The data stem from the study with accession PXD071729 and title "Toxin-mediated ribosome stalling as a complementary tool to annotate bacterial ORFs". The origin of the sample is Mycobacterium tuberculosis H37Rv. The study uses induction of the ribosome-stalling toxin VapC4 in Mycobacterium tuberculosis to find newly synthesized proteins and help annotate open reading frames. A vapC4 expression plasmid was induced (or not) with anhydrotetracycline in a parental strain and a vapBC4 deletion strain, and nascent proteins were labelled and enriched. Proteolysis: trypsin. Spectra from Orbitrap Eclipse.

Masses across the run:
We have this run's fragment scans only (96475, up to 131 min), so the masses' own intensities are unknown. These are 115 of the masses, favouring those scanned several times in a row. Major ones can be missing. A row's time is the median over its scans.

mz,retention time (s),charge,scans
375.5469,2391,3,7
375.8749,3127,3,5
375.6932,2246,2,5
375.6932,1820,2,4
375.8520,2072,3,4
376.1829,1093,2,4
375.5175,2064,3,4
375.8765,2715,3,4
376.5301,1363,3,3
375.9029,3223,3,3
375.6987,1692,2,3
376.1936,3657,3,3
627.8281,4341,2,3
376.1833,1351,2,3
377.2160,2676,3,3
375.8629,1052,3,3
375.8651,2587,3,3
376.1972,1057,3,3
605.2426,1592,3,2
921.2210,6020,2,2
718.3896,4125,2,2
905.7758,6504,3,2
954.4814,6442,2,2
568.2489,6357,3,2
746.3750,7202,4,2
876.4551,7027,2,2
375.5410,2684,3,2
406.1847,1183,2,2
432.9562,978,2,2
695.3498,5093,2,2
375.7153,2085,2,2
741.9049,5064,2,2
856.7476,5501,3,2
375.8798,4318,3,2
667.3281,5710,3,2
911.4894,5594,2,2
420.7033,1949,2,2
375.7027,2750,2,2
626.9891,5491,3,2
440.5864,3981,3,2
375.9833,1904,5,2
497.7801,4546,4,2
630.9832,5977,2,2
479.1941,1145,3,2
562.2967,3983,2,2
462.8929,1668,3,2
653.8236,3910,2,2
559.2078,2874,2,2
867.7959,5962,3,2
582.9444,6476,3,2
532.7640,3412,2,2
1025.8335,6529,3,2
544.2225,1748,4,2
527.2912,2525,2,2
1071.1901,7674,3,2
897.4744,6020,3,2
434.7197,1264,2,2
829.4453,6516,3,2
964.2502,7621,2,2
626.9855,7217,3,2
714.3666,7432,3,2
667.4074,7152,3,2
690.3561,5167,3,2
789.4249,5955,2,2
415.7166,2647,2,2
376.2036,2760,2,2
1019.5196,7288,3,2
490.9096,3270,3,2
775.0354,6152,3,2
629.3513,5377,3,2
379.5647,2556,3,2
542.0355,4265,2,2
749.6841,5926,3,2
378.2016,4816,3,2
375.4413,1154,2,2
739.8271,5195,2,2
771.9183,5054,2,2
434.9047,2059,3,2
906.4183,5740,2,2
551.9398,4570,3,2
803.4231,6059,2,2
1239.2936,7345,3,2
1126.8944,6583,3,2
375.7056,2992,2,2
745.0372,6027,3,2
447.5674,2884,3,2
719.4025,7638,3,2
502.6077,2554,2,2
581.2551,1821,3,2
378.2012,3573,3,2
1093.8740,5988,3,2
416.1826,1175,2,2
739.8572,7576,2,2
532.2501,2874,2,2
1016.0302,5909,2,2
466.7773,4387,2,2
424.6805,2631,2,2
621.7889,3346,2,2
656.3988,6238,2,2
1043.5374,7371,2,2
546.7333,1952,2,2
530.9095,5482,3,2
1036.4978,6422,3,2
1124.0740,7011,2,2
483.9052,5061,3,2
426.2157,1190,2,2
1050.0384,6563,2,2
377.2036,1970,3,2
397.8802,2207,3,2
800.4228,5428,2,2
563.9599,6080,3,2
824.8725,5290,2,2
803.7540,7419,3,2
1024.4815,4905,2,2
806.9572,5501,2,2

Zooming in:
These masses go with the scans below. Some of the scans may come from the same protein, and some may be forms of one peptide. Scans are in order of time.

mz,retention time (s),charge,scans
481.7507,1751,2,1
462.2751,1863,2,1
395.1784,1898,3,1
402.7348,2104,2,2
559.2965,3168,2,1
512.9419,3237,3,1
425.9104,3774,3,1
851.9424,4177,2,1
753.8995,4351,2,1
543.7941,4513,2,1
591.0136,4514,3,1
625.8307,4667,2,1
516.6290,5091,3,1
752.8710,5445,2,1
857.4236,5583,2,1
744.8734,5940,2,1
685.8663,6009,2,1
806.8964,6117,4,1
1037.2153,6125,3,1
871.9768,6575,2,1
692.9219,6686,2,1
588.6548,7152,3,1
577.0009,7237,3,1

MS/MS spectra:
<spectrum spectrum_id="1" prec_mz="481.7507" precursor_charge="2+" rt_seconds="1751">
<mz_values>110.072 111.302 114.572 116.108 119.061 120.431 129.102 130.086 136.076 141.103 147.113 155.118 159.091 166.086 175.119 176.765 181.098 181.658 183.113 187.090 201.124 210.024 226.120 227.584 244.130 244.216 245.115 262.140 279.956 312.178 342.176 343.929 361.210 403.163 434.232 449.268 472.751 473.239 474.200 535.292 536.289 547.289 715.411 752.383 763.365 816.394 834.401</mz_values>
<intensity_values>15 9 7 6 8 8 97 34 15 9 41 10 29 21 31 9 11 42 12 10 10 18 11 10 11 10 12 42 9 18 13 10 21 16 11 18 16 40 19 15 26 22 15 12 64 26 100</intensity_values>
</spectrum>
Possible sequences:
1) KASEWVDK 99%
Assignments:
mz,ion
147.113,y1
262.140,y2
361.210,y3
547.289,y4
763.365,y6
834.401,y7
816.394,b7
129.102,y1-18
130.086,y1-17
244.130,y2-18
245.115,y2-17
183.113,b2-17
472.751,parent-18^2+
473.239,parent-17^2+
403.163,SEW internal
474.200,ASEW internal
159.091,immonium W

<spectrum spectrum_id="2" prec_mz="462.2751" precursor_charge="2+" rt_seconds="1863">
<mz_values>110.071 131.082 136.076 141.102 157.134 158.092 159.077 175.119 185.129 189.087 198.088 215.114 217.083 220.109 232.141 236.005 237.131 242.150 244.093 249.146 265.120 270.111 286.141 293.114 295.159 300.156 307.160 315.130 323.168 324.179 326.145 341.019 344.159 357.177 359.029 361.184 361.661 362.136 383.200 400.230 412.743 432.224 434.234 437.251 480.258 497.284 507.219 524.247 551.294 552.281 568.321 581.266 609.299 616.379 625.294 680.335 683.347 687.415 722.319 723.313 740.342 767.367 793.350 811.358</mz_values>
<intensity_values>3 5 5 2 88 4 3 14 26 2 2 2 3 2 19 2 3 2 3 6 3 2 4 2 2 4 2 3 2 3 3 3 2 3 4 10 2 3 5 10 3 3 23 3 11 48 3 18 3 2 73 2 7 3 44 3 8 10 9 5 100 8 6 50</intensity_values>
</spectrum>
Possible sequences:
1) VHAGSVVVR 90%
Assignments:
mz,ion
175.119,y1
616.379,y6
687.415,y7
412.743,y8^2+
551.294,b6
158.092,y1-17
110.071,immonium H
Apparently also in the isolation window: LADTYEGR, charge 2, m/z 462.72; its peaks: b2 185.129, y2 232.141, b3 300.156, y3 361.184, y4 524.247, y5 625.294, y7 811.358

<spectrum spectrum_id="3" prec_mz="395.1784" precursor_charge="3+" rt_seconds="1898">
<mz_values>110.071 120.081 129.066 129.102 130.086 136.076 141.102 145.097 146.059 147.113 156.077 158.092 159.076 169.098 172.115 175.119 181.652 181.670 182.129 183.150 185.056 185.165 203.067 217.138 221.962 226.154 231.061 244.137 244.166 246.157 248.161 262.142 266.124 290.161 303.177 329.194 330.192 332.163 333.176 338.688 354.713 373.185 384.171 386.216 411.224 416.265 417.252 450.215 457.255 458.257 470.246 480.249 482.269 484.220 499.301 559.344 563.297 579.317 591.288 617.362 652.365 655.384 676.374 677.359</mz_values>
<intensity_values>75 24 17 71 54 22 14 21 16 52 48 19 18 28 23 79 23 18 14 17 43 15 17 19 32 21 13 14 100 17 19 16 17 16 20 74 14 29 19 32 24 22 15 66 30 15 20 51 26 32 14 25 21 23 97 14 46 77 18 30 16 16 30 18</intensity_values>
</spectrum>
Possible sequences:
1) GAM[Oxidation]YHQFADK 99%
Assignments:
mz,ion
147.113,y1
262.142,y2
333.176,y3
480.249,y4
373.185,y6^2+
129.066,b2
129.102,y1-18
130.086,y1-17
110.071,immonium H
120.081,immonium F
136.076,immonium Y

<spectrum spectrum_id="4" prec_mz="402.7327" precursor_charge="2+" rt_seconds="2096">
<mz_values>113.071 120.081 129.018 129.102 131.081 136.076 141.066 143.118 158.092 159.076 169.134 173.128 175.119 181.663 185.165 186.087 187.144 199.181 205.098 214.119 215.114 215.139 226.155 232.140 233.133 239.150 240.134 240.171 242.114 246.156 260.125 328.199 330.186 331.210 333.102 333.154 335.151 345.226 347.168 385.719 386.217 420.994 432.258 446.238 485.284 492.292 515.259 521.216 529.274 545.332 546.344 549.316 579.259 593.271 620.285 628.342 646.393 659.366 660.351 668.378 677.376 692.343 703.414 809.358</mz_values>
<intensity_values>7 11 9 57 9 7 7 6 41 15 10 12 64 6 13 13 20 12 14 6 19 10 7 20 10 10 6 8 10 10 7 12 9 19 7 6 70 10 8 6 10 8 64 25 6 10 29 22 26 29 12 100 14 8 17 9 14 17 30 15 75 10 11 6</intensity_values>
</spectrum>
Possible sequences:
1) TGTLTVGR 99%
Assignments:
mz,ion
175.119,y1
232.140,y2
331.210,y3
432.258,y4
646.393,y6
703.414,y7
159.076,b2
260.125,b3
158.092,y1-17
215.114,y2-17
141.066,b2-18
242.114,b3-18
131.081,a2

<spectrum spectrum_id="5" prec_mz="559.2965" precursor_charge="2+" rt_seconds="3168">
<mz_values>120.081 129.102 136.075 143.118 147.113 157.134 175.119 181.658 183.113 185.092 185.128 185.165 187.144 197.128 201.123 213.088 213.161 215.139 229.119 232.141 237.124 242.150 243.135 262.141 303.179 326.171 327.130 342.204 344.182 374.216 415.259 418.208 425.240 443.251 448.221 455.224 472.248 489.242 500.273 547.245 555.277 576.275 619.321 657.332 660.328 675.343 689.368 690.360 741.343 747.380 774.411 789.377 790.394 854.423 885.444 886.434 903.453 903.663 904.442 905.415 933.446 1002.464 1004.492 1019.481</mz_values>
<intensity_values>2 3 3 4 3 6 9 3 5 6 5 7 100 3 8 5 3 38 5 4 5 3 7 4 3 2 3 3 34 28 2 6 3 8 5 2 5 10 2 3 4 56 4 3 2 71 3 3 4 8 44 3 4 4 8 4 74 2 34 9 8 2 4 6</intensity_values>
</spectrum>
Possible sequences:
1) TLEVVSDAAGR 99%
Assignments:
mz,ion
175.119,y1
232.141,y2
303.179,y3
374.216,y4
489.242,y5
576.275,y6
675.343,y7
774.411,y8
903.453,y9
215.139,b2
344.182,b3
443.251,b4
657.332,y7-18
885.444,y9-18
886.434,y9-17
197.128,b2-18
326.171,b3-18
425.240,b4-18
187.144,a2
201.123,EV-28 internal
229.119,EV internal
243.135,LE internal
342.204,LEV internal
Apparently also in the isolation window: PDNTIQWDK, charge 2, m/z 558.77; its peaks: y1 147.113, b2 213.088, y2 262.141, b3 327.130, y3 448.221, y5 689.368, y8 1019.481

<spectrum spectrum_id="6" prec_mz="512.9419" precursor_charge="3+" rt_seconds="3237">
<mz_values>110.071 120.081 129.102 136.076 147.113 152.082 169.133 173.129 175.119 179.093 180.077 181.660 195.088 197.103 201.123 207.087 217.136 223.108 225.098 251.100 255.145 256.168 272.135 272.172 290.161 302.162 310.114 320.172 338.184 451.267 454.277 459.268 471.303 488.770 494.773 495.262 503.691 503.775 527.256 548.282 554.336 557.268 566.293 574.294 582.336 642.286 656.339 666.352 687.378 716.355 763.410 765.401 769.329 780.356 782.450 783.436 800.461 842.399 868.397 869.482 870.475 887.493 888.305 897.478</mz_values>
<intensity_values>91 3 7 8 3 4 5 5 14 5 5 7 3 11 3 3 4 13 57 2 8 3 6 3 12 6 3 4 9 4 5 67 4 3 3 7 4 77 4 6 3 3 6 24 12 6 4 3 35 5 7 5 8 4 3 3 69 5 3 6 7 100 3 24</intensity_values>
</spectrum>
Possible sequences:
1) SRPLQISLDGHDAK 99%
Assignments:
mz,ion
147.113,y1
527.256,y5
642.286,y6
842.399,y8
454.277,b4
582.336,b5
782.450,b7
129.102,y1-18
201.123,y2-17
110.071,immonium H
Apparently also in the isolation window: HSLIDGINR, charge 2, m/z 512.78; its peaks: y1 175.119, b2 225.098, b3 338.184, b4 451.267, y4 459.268, b5 566.293, y5 574.294, y6 687.378, y7 800.461, y8 887.493

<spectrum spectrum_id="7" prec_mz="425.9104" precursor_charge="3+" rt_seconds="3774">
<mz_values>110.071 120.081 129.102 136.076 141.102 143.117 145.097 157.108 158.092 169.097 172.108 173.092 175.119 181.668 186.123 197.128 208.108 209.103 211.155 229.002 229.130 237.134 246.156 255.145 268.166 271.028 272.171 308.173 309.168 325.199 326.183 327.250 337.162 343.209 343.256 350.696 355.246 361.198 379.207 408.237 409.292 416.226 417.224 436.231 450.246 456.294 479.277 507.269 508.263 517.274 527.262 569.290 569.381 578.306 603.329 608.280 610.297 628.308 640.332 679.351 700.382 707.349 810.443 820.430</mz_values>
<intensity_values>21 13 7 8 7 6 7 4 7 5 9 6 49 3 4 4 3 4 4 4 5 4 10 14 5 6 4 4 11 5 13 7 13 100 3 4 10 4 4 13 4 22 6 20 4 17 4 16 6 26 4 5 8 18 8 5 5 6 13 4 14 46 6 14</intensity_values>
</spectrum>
Possible sequences:
1) GAAHVAAELIPAR 99%
Assignments:
mz,ion
175.119,y1
246.156,y2
343.209,y3
172.108,y3^2+
456.294,y4
569.381,y5
337.162,b4
436.231,b5
507.269,b6
578.306,b7
707.349,b8
820.430,b9
157.108,y1-18
158.092,y1-17
229.130,y2-17
325.199,y3-18
326.183,y3-17
309.168,a4
408.237,a5
479.277,a6
679.351,a8
141.102,PA-28 internal
169.097,PA internal
209.103,AH internal
237.134,HV internal
308.173,AHV internal
379.207,AAHV internal
110.071,immonium H

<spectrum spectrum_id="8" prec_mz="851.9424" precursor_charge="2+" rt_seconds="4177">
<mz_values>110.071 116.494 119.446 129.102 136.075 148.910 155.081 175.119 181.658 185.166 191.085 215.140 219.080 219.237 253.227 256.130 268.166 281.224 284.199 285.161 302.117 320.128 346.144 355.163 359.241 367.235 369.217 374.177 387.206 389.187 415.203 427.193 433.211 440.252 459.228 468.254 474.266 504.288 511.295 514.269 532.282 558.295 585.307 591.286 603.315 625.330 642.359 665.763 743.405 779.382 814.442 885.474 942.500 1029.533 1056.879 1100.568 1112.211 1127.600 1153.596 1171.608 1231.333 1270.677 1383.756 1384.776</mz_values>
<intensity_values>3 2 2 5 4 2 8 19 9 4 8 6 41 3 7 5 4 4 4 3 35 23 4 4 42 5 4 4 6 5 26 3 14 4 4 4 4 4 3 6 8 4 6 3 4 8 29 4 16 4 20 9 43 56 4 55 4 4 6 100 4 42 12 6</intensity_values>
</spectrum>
Possible sequences:
1) M[Oxidation]ATLVAASGAATPADAIR 99%
Assignments:
mz,ion
175.119,y1
359.241,y3
474.266,y4
642.359,y6
743.405,y7
814.442,y8
885.474,y9
942.500,y10
1029.533,y11
1100.568,y12
1171.608,y13
1270.677,y14
1383.756,y15
219.080,b2
320.128,b3
433.211,b4
532.282,b5
603.315,b6
625.330,y6-17
1153.596,y13-18
155.081,b2-64
256.130,b3-64
302.117,b3-18
415.203,b4-18
514.269,b5-18
585.307,b6-18
191.085,a2
504.288,a5
215.140,TL internal
284.199,LVA internal
355.163,PADA internal

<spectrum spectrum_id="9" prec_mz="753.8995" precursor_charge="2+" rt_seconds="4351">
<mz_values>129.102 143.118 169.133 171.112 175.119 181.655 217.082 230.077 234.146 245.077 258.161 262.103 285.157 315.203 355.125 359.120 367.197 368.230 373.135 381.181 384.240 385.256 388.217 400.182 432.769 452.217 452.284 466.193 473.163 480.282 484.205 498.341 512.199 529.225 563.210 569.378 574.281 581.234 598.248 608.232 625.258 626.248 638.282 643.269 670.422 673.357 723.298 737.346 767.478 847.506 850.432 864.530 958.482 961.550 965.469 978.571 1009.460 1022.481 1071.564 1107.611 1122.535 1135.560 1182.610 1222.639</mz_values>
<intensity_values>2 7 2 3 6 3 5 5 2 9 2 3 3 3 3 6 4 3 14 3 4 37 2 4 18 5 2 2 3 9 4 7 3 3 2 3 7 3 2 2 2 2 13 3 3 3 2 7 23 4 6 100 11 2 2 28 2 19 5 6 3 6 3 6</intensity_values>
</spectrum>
Possible sequences:
1) GLNDENPPTAIPLR 99%
Assignments:
mz,ion
175.119,y1
385.256,y3
498.341,y4
569.378,y5
670.422,y6
767.478,y7
384.240,y7^2+
864.530,y8
432.769,y8^2+
978.571,y9
1107.611,y10
1222.639,y11
171.112,b2
285.157,b3
400.182,b4
529.225,b5
643.269,b6
1009.460,b10
1122.535,b11
368.230,y3-17
847.506,y8-17
961.550,y9-17
512.199,b5-17
625.258,b6-18
626.248,b6-17
723.298,b7-17
143.118,a2
230.077,ND internal
359.120,NDE internal
367.197,PPTA internal
473.163,NDEN internal
480.282,PPTAI internal
Apparently also in the isolation window: DEQIGDLVGEAM[Oxidation]SK, charge 2, m/z 754.35; its peaks: y2 234.146, b2 245.077, b3 373.135, y3 381.181, y4 452.217, y6 638.282, y7 737.346, y8 850.432, y10 1022.481, y11 1135.560

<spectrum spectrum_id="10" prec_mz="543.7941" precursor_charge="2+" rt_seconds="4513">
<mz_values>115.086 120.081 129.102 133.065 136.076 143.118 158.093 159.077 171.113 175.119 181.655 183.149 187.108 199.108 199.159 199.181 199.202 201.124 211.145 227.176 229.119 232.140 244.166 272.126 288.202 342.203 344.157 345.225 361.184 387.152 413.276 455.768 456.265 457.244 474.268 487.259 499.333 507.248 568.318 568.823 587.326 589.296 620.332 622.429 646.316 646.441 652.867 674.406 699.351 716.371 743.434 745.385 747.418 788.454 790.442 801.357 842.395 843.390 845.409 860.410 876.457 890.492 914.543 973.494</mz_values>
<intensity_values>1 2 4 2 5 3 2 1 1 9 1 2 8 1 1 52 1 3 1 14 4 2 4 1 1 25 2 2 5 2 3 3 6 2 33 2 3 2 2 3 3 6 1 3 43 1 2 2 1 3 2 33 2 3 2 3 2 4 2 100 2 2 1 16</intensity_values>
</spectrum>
Possible sequences:
1) LLDVGDLGER 99%
Assignments:
mz,ion
175.119,y1
361.184,y3
474.268,y4
589.296,y5
646.316,y6
745.385,y7
860.410,y8
973.494,y9
227.176,b2
342.203,b3
158.093,y1-17
344.157,y3-17
457.244,y4-17
842.395,y8-18
843.390,y8-17
199.181,a2
201.124,LD-28 internal
229.119,LD internal
272.126,DVG internal
387.152,DVGD internal
Apparently also in the isolation window: GLLKPIYEENQLGR, charge 3, m/z 543.97; its peaks: b2 171.113, y2 232.140, y3 345.225, y5 587.326, b6 622.429, y6 716.371, y7 845.409

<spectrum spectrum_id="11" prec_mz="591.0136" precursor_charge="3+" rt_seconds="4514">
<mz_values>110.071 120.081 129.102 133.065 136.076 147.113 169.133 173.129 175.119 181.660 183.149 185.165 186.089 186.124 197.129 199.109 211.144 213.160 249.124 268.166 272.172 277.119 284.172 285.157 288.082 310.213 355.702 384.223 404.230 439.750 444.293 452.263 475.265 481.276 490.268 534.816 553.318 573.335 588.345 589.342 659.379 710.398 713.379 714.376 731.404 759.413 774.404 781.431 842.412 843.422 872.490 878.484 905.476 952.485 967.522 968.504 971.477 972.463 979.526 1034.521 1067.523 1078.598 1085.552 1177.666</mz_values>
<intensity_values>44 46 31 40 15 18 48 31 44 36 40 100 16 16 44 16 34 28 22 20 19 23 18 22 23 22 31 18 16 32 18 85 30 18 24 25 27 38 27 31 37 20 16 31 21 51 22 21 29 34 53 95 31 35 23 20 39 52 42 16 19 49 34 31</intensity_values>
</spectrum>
Possible sequences:
1) LPVANVVVTPAHEAVVR 99%
Assignments:
mz,ion
175.119,y1
444.293,y4
573.335,y5
710.398,y6
355.702,y6^2+
781.431,y7
878.484,y8
439.750,y8^2+
979.526,y9
490.268,y9^2+
1078.598,y10
1177.666,y11
589.342,y11^2+
731.404,y14^2+
553.318,y16^3+
211.144,b2
310.213,b3
183.149,a2
268.166,PVA internal
285.157,VAN internal
384.223,VANV internal
481.276,PVANV internal
110.071,immonium H

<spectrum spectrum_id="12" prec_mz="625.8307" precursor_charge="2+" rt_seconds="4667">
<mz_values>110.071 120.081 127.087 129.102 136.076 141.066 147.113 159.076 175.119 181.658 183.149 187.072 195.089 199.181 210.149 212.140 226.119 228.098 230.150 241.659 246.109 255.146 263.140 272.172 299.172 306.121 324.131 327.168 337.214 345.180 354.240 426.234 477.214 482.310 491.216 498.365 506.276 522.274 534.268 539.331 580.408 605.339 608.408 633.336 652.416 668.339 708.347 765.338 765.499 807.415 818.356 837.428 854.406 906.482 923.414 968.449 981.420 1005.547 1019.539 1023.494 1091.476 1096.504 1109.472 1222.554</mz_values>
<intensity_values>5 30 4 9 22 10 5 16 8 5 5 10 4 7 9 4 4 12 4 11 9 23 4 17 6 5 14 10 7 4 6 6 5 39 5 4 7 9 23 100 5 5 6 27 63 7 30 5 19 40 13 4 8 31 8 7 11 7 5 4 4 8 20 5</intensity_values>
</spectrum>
Possible sequences:
1) TGSVVVWYSPR 99%
Assignments:
mz,ion
175.119,y1
272.172,y2
708.347,y5
807.415,y6
906.482,y7
1005.547,y8
159.076,b2
246.109,b3
345.180,b4
255.146,y2-17
141.066,b2-18
228.098,b3-18
327.168,b4-18
426.234,b5-18
136.076,immonium Y
Apparently also in the isolation window: HGEPIVFGANGEYC[Carbamidomethyl]VVK, charge 3, m/z 625.97; its peaks: y1 147.113, b2 195.089, b3 324.131, b5 534.268, b6 633.336, y5 668.339, b8 837.428, y7 854.406, y8 968.449, y10 1096.504

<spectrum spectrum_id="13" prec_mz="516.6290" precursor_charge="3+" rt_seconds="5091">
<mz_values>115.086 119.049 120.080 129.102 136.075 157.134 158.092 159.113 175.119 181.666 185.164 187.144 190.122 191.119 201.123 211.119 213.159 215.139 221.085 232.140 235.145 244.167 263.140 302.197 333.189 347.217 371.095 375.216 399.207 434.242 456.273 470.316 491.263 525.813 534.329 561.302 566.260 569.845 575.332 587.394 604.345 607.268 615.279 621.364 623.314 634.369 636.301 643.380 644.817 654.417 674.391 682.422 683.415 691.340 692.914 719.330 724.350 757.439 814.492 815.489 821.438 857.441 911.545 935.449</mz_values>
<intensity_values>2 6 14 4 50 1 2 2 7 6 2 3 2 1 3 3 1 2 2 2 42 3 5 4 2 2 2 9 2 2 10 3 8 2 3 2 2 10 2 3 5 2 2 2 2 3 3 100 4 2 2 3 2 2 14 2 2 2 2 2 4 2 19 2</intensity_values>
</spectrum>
Possible sequences:
1) YVFARPPLLGTTGR 99%
Assignments:
mz,ion
175.119,y1
232.140,y2
333.189,y3
434.242,y4
491.263,y5
604.345,y6
814.492,y8
911.545,y9
456.273,y9^2+
534.329,y10^2+
569.845,y11^2+
643.380,y12^2+
692.914,y13^2+
263.140,b2
158.092,y1-17
525.813,y10-17^2+
634.369,y12-18^2+
235.145,a2
375.216,FAR internal
120.080,immonium F
136.075,immonium Y
815.489,y8 isotope

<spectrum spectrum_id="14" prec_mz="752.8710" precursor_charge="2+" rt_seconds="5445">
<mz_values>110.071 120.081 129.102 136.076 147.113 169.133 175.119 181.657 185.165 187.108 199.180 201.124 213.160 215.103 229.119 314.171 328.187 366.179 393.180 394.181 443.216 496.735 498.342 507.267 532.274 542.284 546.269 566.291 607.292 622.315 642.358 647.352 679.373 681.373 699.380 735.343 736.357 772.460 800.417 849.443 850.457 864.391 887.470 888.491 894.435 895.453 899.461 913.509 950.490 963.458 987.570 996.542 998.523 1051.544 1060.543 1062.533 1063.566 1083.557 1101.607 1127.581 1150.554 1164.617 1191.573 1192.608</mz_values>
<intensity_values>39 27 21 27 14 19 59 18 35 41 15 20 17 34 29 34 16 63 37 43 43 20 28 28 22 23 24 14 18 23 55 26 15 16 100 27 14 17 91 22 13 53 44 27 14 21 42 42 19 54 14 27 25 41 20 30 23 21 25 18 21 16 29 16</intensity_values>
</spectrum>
Possible sequences:
1) DVVEVVEQDVM[Oxidation]AR 99%
Assignments:
mz,ion
175.119,y1
607.292,y5
735.343,y6
864.391,y7
963.458,y8
1062.533,y9
1191.573,y10
215.103,b2
314.171,b3
443.216,b4
542.284,b5
899.461,y8-64
998.523,y9-64
187.108,a2
328.187,VVE internal

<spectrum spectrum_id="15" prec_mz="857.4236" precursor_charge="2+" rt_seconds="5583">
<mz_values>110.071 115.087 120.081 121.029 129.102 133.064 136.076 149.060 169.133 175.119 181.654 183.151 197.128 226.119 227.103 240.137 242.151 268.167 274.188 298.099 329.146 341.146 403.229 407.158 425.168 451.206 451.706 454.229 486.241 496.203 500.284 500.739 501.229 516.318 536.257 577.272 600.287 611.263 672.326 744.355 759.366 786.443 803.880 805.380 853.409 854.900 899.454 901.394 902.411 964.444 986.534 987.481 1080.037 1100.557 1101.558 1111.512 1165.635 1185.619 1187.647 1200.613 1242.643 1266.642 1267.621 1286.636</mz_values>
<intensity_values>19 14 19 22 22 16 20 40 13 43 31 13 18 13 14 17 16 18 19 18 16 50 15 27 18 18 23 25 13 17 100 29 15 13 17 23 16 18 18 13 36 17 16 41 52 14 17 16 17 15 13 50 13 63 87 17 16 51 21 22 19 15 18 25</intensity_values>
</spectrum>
Possible sequences:
1) AAVDAWLEVSGDPEVR 99%
Assignments:
mz,ion
175.119,y1
274.188,y2
403.229,y3
500.284,y4
672.326,y6
759.366,y7
987.481,y9
1100.557,y10
1286.636,y11
242.151,b3
115.087,a2

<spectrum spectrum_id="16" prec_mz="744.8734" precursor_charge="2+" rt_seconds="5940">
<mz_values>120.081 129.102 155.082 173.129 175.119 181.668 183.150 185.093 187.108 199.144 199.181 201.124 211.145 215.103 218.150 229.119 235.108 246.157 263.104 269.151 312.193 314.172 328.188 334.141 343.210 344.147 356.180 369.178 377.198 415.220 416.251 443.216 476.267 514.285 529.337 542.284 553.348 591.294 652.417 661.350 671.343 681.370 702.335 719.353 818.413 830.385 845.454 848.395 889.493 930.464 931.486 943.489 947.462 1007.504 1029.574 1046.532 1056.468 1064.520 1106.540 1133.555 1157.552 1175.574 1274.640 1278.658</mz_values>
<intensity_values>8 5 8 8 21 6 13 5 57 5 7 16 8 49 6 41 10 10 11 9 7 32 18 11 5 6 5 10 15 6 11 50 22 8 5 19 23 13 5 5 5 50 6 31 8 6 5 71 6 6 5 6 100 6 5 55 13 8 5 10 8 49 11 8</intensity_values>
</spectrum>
Relative to scan 14, the neutral mass is about 16.00 Da lighter. Shared peaks include scan 14's b2, b3, b4, b5 and y1. Moved by the same mass: scan 14's y5 to 591.294, y6 to 719.353, y7 to 848.395, y8 to 947.462, y9 to 1046.532.
Possible sequences:
1) DVVEVVEQDVMAR 99%
Assignments:
mz,ion
175.119,y1
246.157,y2
377.198,y3
476.267,y4
591.294,y5
719.353,y6
848.395,y7
947.462,y8
1046.532,y9
1175.574,y10
1274.640,y11
215.103,b2
314.172,b3
443.216,b4
542.284,b5
830.385,y7-18
187.108,a2
415.220,a4
514.285,a5
199.144,VV internal
201.124,VE-28 internal
229.119,VE internal
328.188,VVE internal

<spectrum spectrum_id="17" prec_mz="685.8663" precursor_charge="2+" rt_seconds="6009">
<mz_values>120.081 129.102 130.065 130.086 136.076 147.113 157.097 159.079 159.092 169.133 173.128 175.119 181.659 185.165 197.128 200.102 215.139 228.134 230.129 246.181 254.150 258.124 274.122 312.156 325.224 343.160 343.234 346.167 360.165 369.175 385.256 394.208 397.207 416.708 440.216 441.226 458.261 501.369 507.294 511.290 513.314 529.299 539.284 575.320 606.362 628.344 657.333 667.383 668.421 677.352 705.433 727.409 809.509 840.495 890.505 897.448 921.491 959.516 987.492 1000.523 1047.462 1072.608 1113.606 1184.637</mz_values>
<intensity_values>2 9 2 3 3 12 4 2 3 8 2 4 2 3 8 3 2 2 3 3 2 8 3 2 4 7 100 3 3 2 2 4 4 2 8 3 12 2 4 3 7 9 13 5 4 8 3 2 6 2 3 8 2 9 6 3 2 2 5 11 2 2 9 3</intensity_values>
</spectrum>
Possible sequences:
1) WALC[Carbamidomethyl]LVDGAPLR 99%
Assignments:
mz,ion
175.119,y1
385.256,y3
513.314,y5
628.344,y6
727.409,y7
840.495,y8
1000.523,y9
1113.606,y10
1184.637,y11
258.124,b2
230.129,a2
677.352,parent-17^2+
343.160,VDGA internal
159.092,immonium W

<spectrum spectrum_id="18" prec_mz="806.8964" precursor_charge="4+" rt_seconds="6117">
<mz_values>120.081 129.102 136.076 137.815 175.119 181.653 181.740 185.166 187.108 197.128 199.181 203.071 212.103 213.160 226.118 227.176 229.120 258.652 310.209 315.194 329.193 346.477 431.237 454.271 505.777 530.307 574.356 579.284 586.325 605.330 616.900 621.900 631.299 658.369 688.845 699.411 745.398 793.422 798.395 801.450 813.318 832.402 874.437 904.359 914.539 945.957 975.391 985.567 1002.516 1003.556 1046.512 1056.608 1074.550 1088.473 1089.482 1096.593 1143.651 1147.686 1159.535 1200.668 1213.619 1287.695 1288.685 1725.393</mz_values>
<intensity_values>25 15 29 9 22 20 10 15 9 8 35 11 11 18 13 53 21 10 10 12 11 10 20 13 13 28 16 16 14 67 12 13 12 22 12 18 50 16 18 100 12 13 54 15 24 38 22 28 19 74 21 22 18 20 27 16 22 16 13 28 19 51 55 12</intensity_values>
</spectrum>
Possible sequences:
1) DPLKPEVTFADYQVTSTEETVESQVNAAR 90%
Assignments:
mz,ion
175.119,y1
431.237,y4
530.307,y5
658.369,y6
745.398,y7
874.437,y8
1074.550,y10
454.271,b4
1213.619,b11
688.845,b12^2+
120.081,immonium F
136.076,immonium Y
Apparently also in the isolation window: LLVSGSAALPVPVFDK, charge 2, m/z 806.97; its peaks: b2 227.176, y5 605.330, b8 699.411, y7 801.450, y8 914.539, y10 1056.608, y11 1143.651, y12 1200.668, y13 1287.695

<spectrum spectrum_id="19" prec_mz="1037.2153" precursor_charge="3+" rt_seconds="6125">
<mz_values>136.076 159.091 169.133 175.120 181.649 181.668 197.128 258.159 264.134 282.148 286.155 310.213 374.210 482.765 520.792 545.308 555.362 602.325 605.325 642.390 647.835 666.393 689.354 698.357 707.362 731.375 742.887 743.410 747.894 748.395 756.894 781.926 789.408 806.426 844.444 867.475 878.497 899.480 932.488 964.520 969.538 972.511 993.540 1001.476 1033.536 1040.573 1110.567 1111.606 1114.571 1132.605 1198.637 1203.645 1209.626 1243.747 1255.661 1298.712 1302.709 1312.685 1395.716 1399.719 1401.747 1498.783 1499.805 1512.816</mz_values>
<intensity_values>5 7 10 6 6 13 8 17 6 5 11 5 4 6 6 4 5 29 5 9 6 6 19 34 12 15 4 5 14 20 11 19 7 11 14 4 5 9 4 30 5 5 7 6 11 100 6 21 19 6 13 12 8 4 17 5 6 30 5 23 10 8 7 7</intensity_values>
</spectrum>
Possible sequences:
1) WVFEARPDLPTTVVVSGGSAPVLEGPSSVR 99%
Assignments:
mz,ion
175.120,y1
545.308,y5
602.325,y6
731.375,y7
844.444,y8
1040.573,y10
520.792,y10^2+
1111.606,y11
1198.637,y12
1255.661,y13
1399.719,y15
1498.783,y16
286.155,b2
789.408,b6
1001.476,b8
1114.571,b9
1312.685,b11
707.362,b12^2+
756.894,b13^2+
806.426,b14^2+
899.480,b16^2+
647.835,b11-18^2+
1395.716,b12-18
698.357,b12-18^2+
747.894,b13-18^2+
748.395,b13-17^2+
258.159,a2
169.133,PV-28 internal
197.128,PV internal
310.213,PVL internal
159.091,immonium W

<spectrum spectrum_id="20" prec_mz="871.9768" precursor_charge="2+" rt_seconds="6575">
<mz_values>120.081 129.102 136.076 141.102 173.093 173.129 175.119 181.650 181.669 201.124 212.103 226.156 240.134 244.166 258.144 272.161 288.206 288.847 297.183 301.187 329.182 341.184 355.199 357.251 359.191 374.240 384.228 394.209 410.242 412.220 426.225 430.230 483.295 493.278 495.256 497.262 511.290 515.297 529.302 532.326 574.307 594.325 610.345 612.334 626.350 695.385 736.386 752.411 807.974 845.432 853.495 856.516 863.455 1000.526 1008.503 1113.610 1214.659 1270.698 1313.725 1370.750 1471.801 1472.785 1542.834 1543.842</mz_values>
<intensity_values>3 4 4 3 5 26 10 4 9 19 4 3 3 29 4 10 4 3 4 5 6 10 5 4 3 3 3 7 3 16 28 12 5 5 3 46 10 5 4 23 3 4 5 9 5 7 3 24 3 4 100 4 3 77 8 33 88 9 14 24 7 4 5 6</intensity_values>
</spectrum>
Possible sequences:
1) TVATGVTIFTGYPFLR 99%
Assignments:
mz,ion
175.119,y1
288.206,y2
532.326,y4
695.385,y5
752.411,y6
1000.526,y8
1113.610,y9
1214.659,y10
1313.725,y11
1370.750,y12
1471.801,y13
1542.834,y14
201.124,b2
272.161,b3
430.230,b5
529.302,b6
515.297,y4-17
355.199,b4-18
412.220,b5-18
511.290,b6-18
612.334,b7-18
173.129,a2
244.166,a3
173.093,AT internal
240.134,TGV-18 internal
258.144,TGV internal
329.182,VATG internal
359.191,TGVT internal
120.081,immonium F
136.076,immonium Y
1543.842,y14 isotope

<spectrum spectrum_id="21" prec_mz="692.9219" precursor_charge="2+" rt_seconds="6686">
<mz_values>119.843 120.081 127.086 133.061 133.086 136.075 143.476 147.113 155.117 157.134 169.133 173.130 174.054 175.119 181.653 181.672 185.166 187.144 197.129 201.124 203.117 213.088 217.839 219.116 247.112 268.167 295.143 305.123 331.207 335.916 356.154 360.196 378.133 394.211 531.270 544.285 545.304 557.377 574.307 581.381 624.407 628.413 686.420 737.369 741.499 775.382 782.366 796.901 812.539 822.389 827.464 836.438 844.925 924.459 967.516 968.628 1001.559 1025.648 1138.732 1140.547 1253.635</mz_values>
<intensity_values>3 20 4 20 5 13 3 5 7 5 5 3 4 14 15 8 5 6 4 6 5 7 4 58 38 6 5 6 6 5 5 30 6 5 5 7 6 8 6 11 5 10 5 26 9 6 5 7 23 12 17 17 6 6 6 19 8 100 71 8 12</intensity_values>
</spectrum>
Possible sequences:
1) M[Oxidation]VIGGVALALLGVR 99%
Assignments:
mz,ion
175.119,y1
331.207,y3
557.377,y5
628.413,y6
741.499,y7
812.539,y8
968.628,y10
1025.648,y11
1138.732,y12
247.112,b2
360.196,b3
219.116,a2

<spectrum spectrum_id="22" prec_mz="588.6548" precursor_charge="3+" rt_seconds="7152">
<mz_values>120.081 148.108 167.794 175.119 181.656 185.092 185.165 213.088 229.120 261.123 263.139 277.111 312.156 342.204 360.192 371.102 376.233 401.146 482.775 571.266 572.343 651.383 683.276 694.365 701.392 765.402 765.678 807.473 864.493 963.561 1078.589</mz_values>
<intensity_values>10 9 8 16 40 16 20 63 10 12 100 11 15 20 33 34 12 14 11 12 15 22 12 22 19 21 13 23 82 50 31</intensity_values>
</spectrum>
Possible sequences: no confident match

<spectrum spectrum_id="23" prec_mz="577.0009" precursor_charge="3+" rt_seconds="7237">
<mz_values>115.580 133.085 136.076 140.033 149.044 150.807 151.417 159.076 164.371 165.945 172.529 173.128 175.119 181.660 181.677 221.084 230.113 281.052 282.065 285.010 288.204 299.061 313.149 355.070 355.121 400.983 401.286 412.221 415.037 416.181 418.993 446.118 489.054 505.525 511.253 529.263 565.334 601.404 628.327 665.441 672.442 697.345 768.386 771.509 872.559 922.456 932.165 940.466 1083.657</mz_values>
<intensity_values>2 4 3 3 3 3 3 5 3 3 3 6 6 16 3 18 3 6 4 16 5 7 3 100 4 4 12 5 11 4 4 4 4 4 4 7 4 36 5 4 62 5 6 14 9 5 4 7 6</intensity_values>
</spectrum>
Possible sequences:
1) AGTDALVSAATVASLILR 99%
Assignments:
mz,ion
175.119,y1
288.204,y2
401.286,y3
601.404,y5
672.442,y6
771.509,y7
872.559,y8
230.113,b3
416.181,b5
529.263,b6
628.327,b7
1083.657,y11-18
511.253,b6-18
697.345,b8-18
768.386,b9-18
940.466,b11-18
159.076,GT internal

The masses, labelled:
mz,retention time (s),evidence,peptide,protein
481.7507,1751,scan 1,KASEWVDK,ctpC
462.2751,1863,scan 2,VHAGSVVVR,ctpC
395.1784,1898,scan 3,GAM[Oxidation]YHQFADK,tetC
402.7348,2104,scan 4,TGTLTVGR,ctpC
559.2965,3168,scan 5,TLEVVSDAAGR,ctpC
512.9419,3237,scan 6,SRPLQISLDGHDAK,rpfB
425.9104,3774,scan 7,GAAHVAAELIPAR,ctpC
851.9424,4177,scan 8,M[Oxidation]ATLVAASGAATPADAIR,tetC
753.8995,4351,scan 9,GLNDENPPTAIPLR,Probable conserved membrane protein (P96409)
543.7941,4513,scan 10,LLDVGDLGER,ctpC
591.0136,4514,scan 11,LPVANVVVTPAHEAVVR,rpfB
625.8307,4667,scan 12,TGSVVVWYSPR,ctpC
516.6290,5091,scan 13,YVFARPPLLGTTGR,ctpC
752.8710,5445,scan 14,DVVEVVEQDVM[Oxidation]AR,tetC
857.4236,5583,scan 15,AAVDAWLEVSGDPEVR,tetC
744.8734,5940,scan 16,DVVEVVEQDVMAR,tetC
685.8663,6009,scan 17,WALC[Carbamidomethyl]LVDGAPLR,eccD5
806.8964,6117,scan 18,DPLKPEVTFADYQVTSTEETVESQVNAAR,Probable conserved membrane protein (P96409)
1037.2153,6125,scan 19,WVFEARPDLPTTVVVSGGSAPVLEGPSSVR,eccD5
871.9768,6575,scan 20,TVATGVTIFTGYPFLR,ctpC
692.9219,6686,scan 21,M[Oxidation]VIGGVALALLGVR,ctpC
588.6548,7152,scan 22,unknown,-
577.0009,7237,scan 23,AGTDALVSAATVASLILR,ctpC

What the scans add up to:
- Scans 1, 2, 4, 5, 7, 10, 12, 13, 20, 21 and 23: 11 peptides of Manganese-exporting P-type ATPase (ctpC, P9WPT5). These scans cover residues 2-12, 49-59, 72-84, 99-112, 114-143, 154-171, 283-291, 410-417, 506-513 and 651-660 of its 718 residues.
- Scans 3, 8, 14, 15 and 16: 4 peptides of Transcriptional regulator (tetC, A0A654ZSD0). These scans cover residues 75-84 and 90-136 of its 227 residues.
- Scans 6 and 11: 2 peptides of Resuscitation-promoting factor RpfB (rpfB, P9WG29). These scans cover residues 81-94 and 251-267 of its 362 residues.
- Scans 9 and 18: 2 peptides of Probable conserved membrane protein (Rv0227c, P96409). These scans cover residues 138-151 and 279-307 of its 421 residues.
- Scans 17 and 19: 2 peptides of ESX-5 secretion system protein EccD5 (eccD5, P9WNP9). These scans cover residues 74-85 and 318-347 of its 503 residues.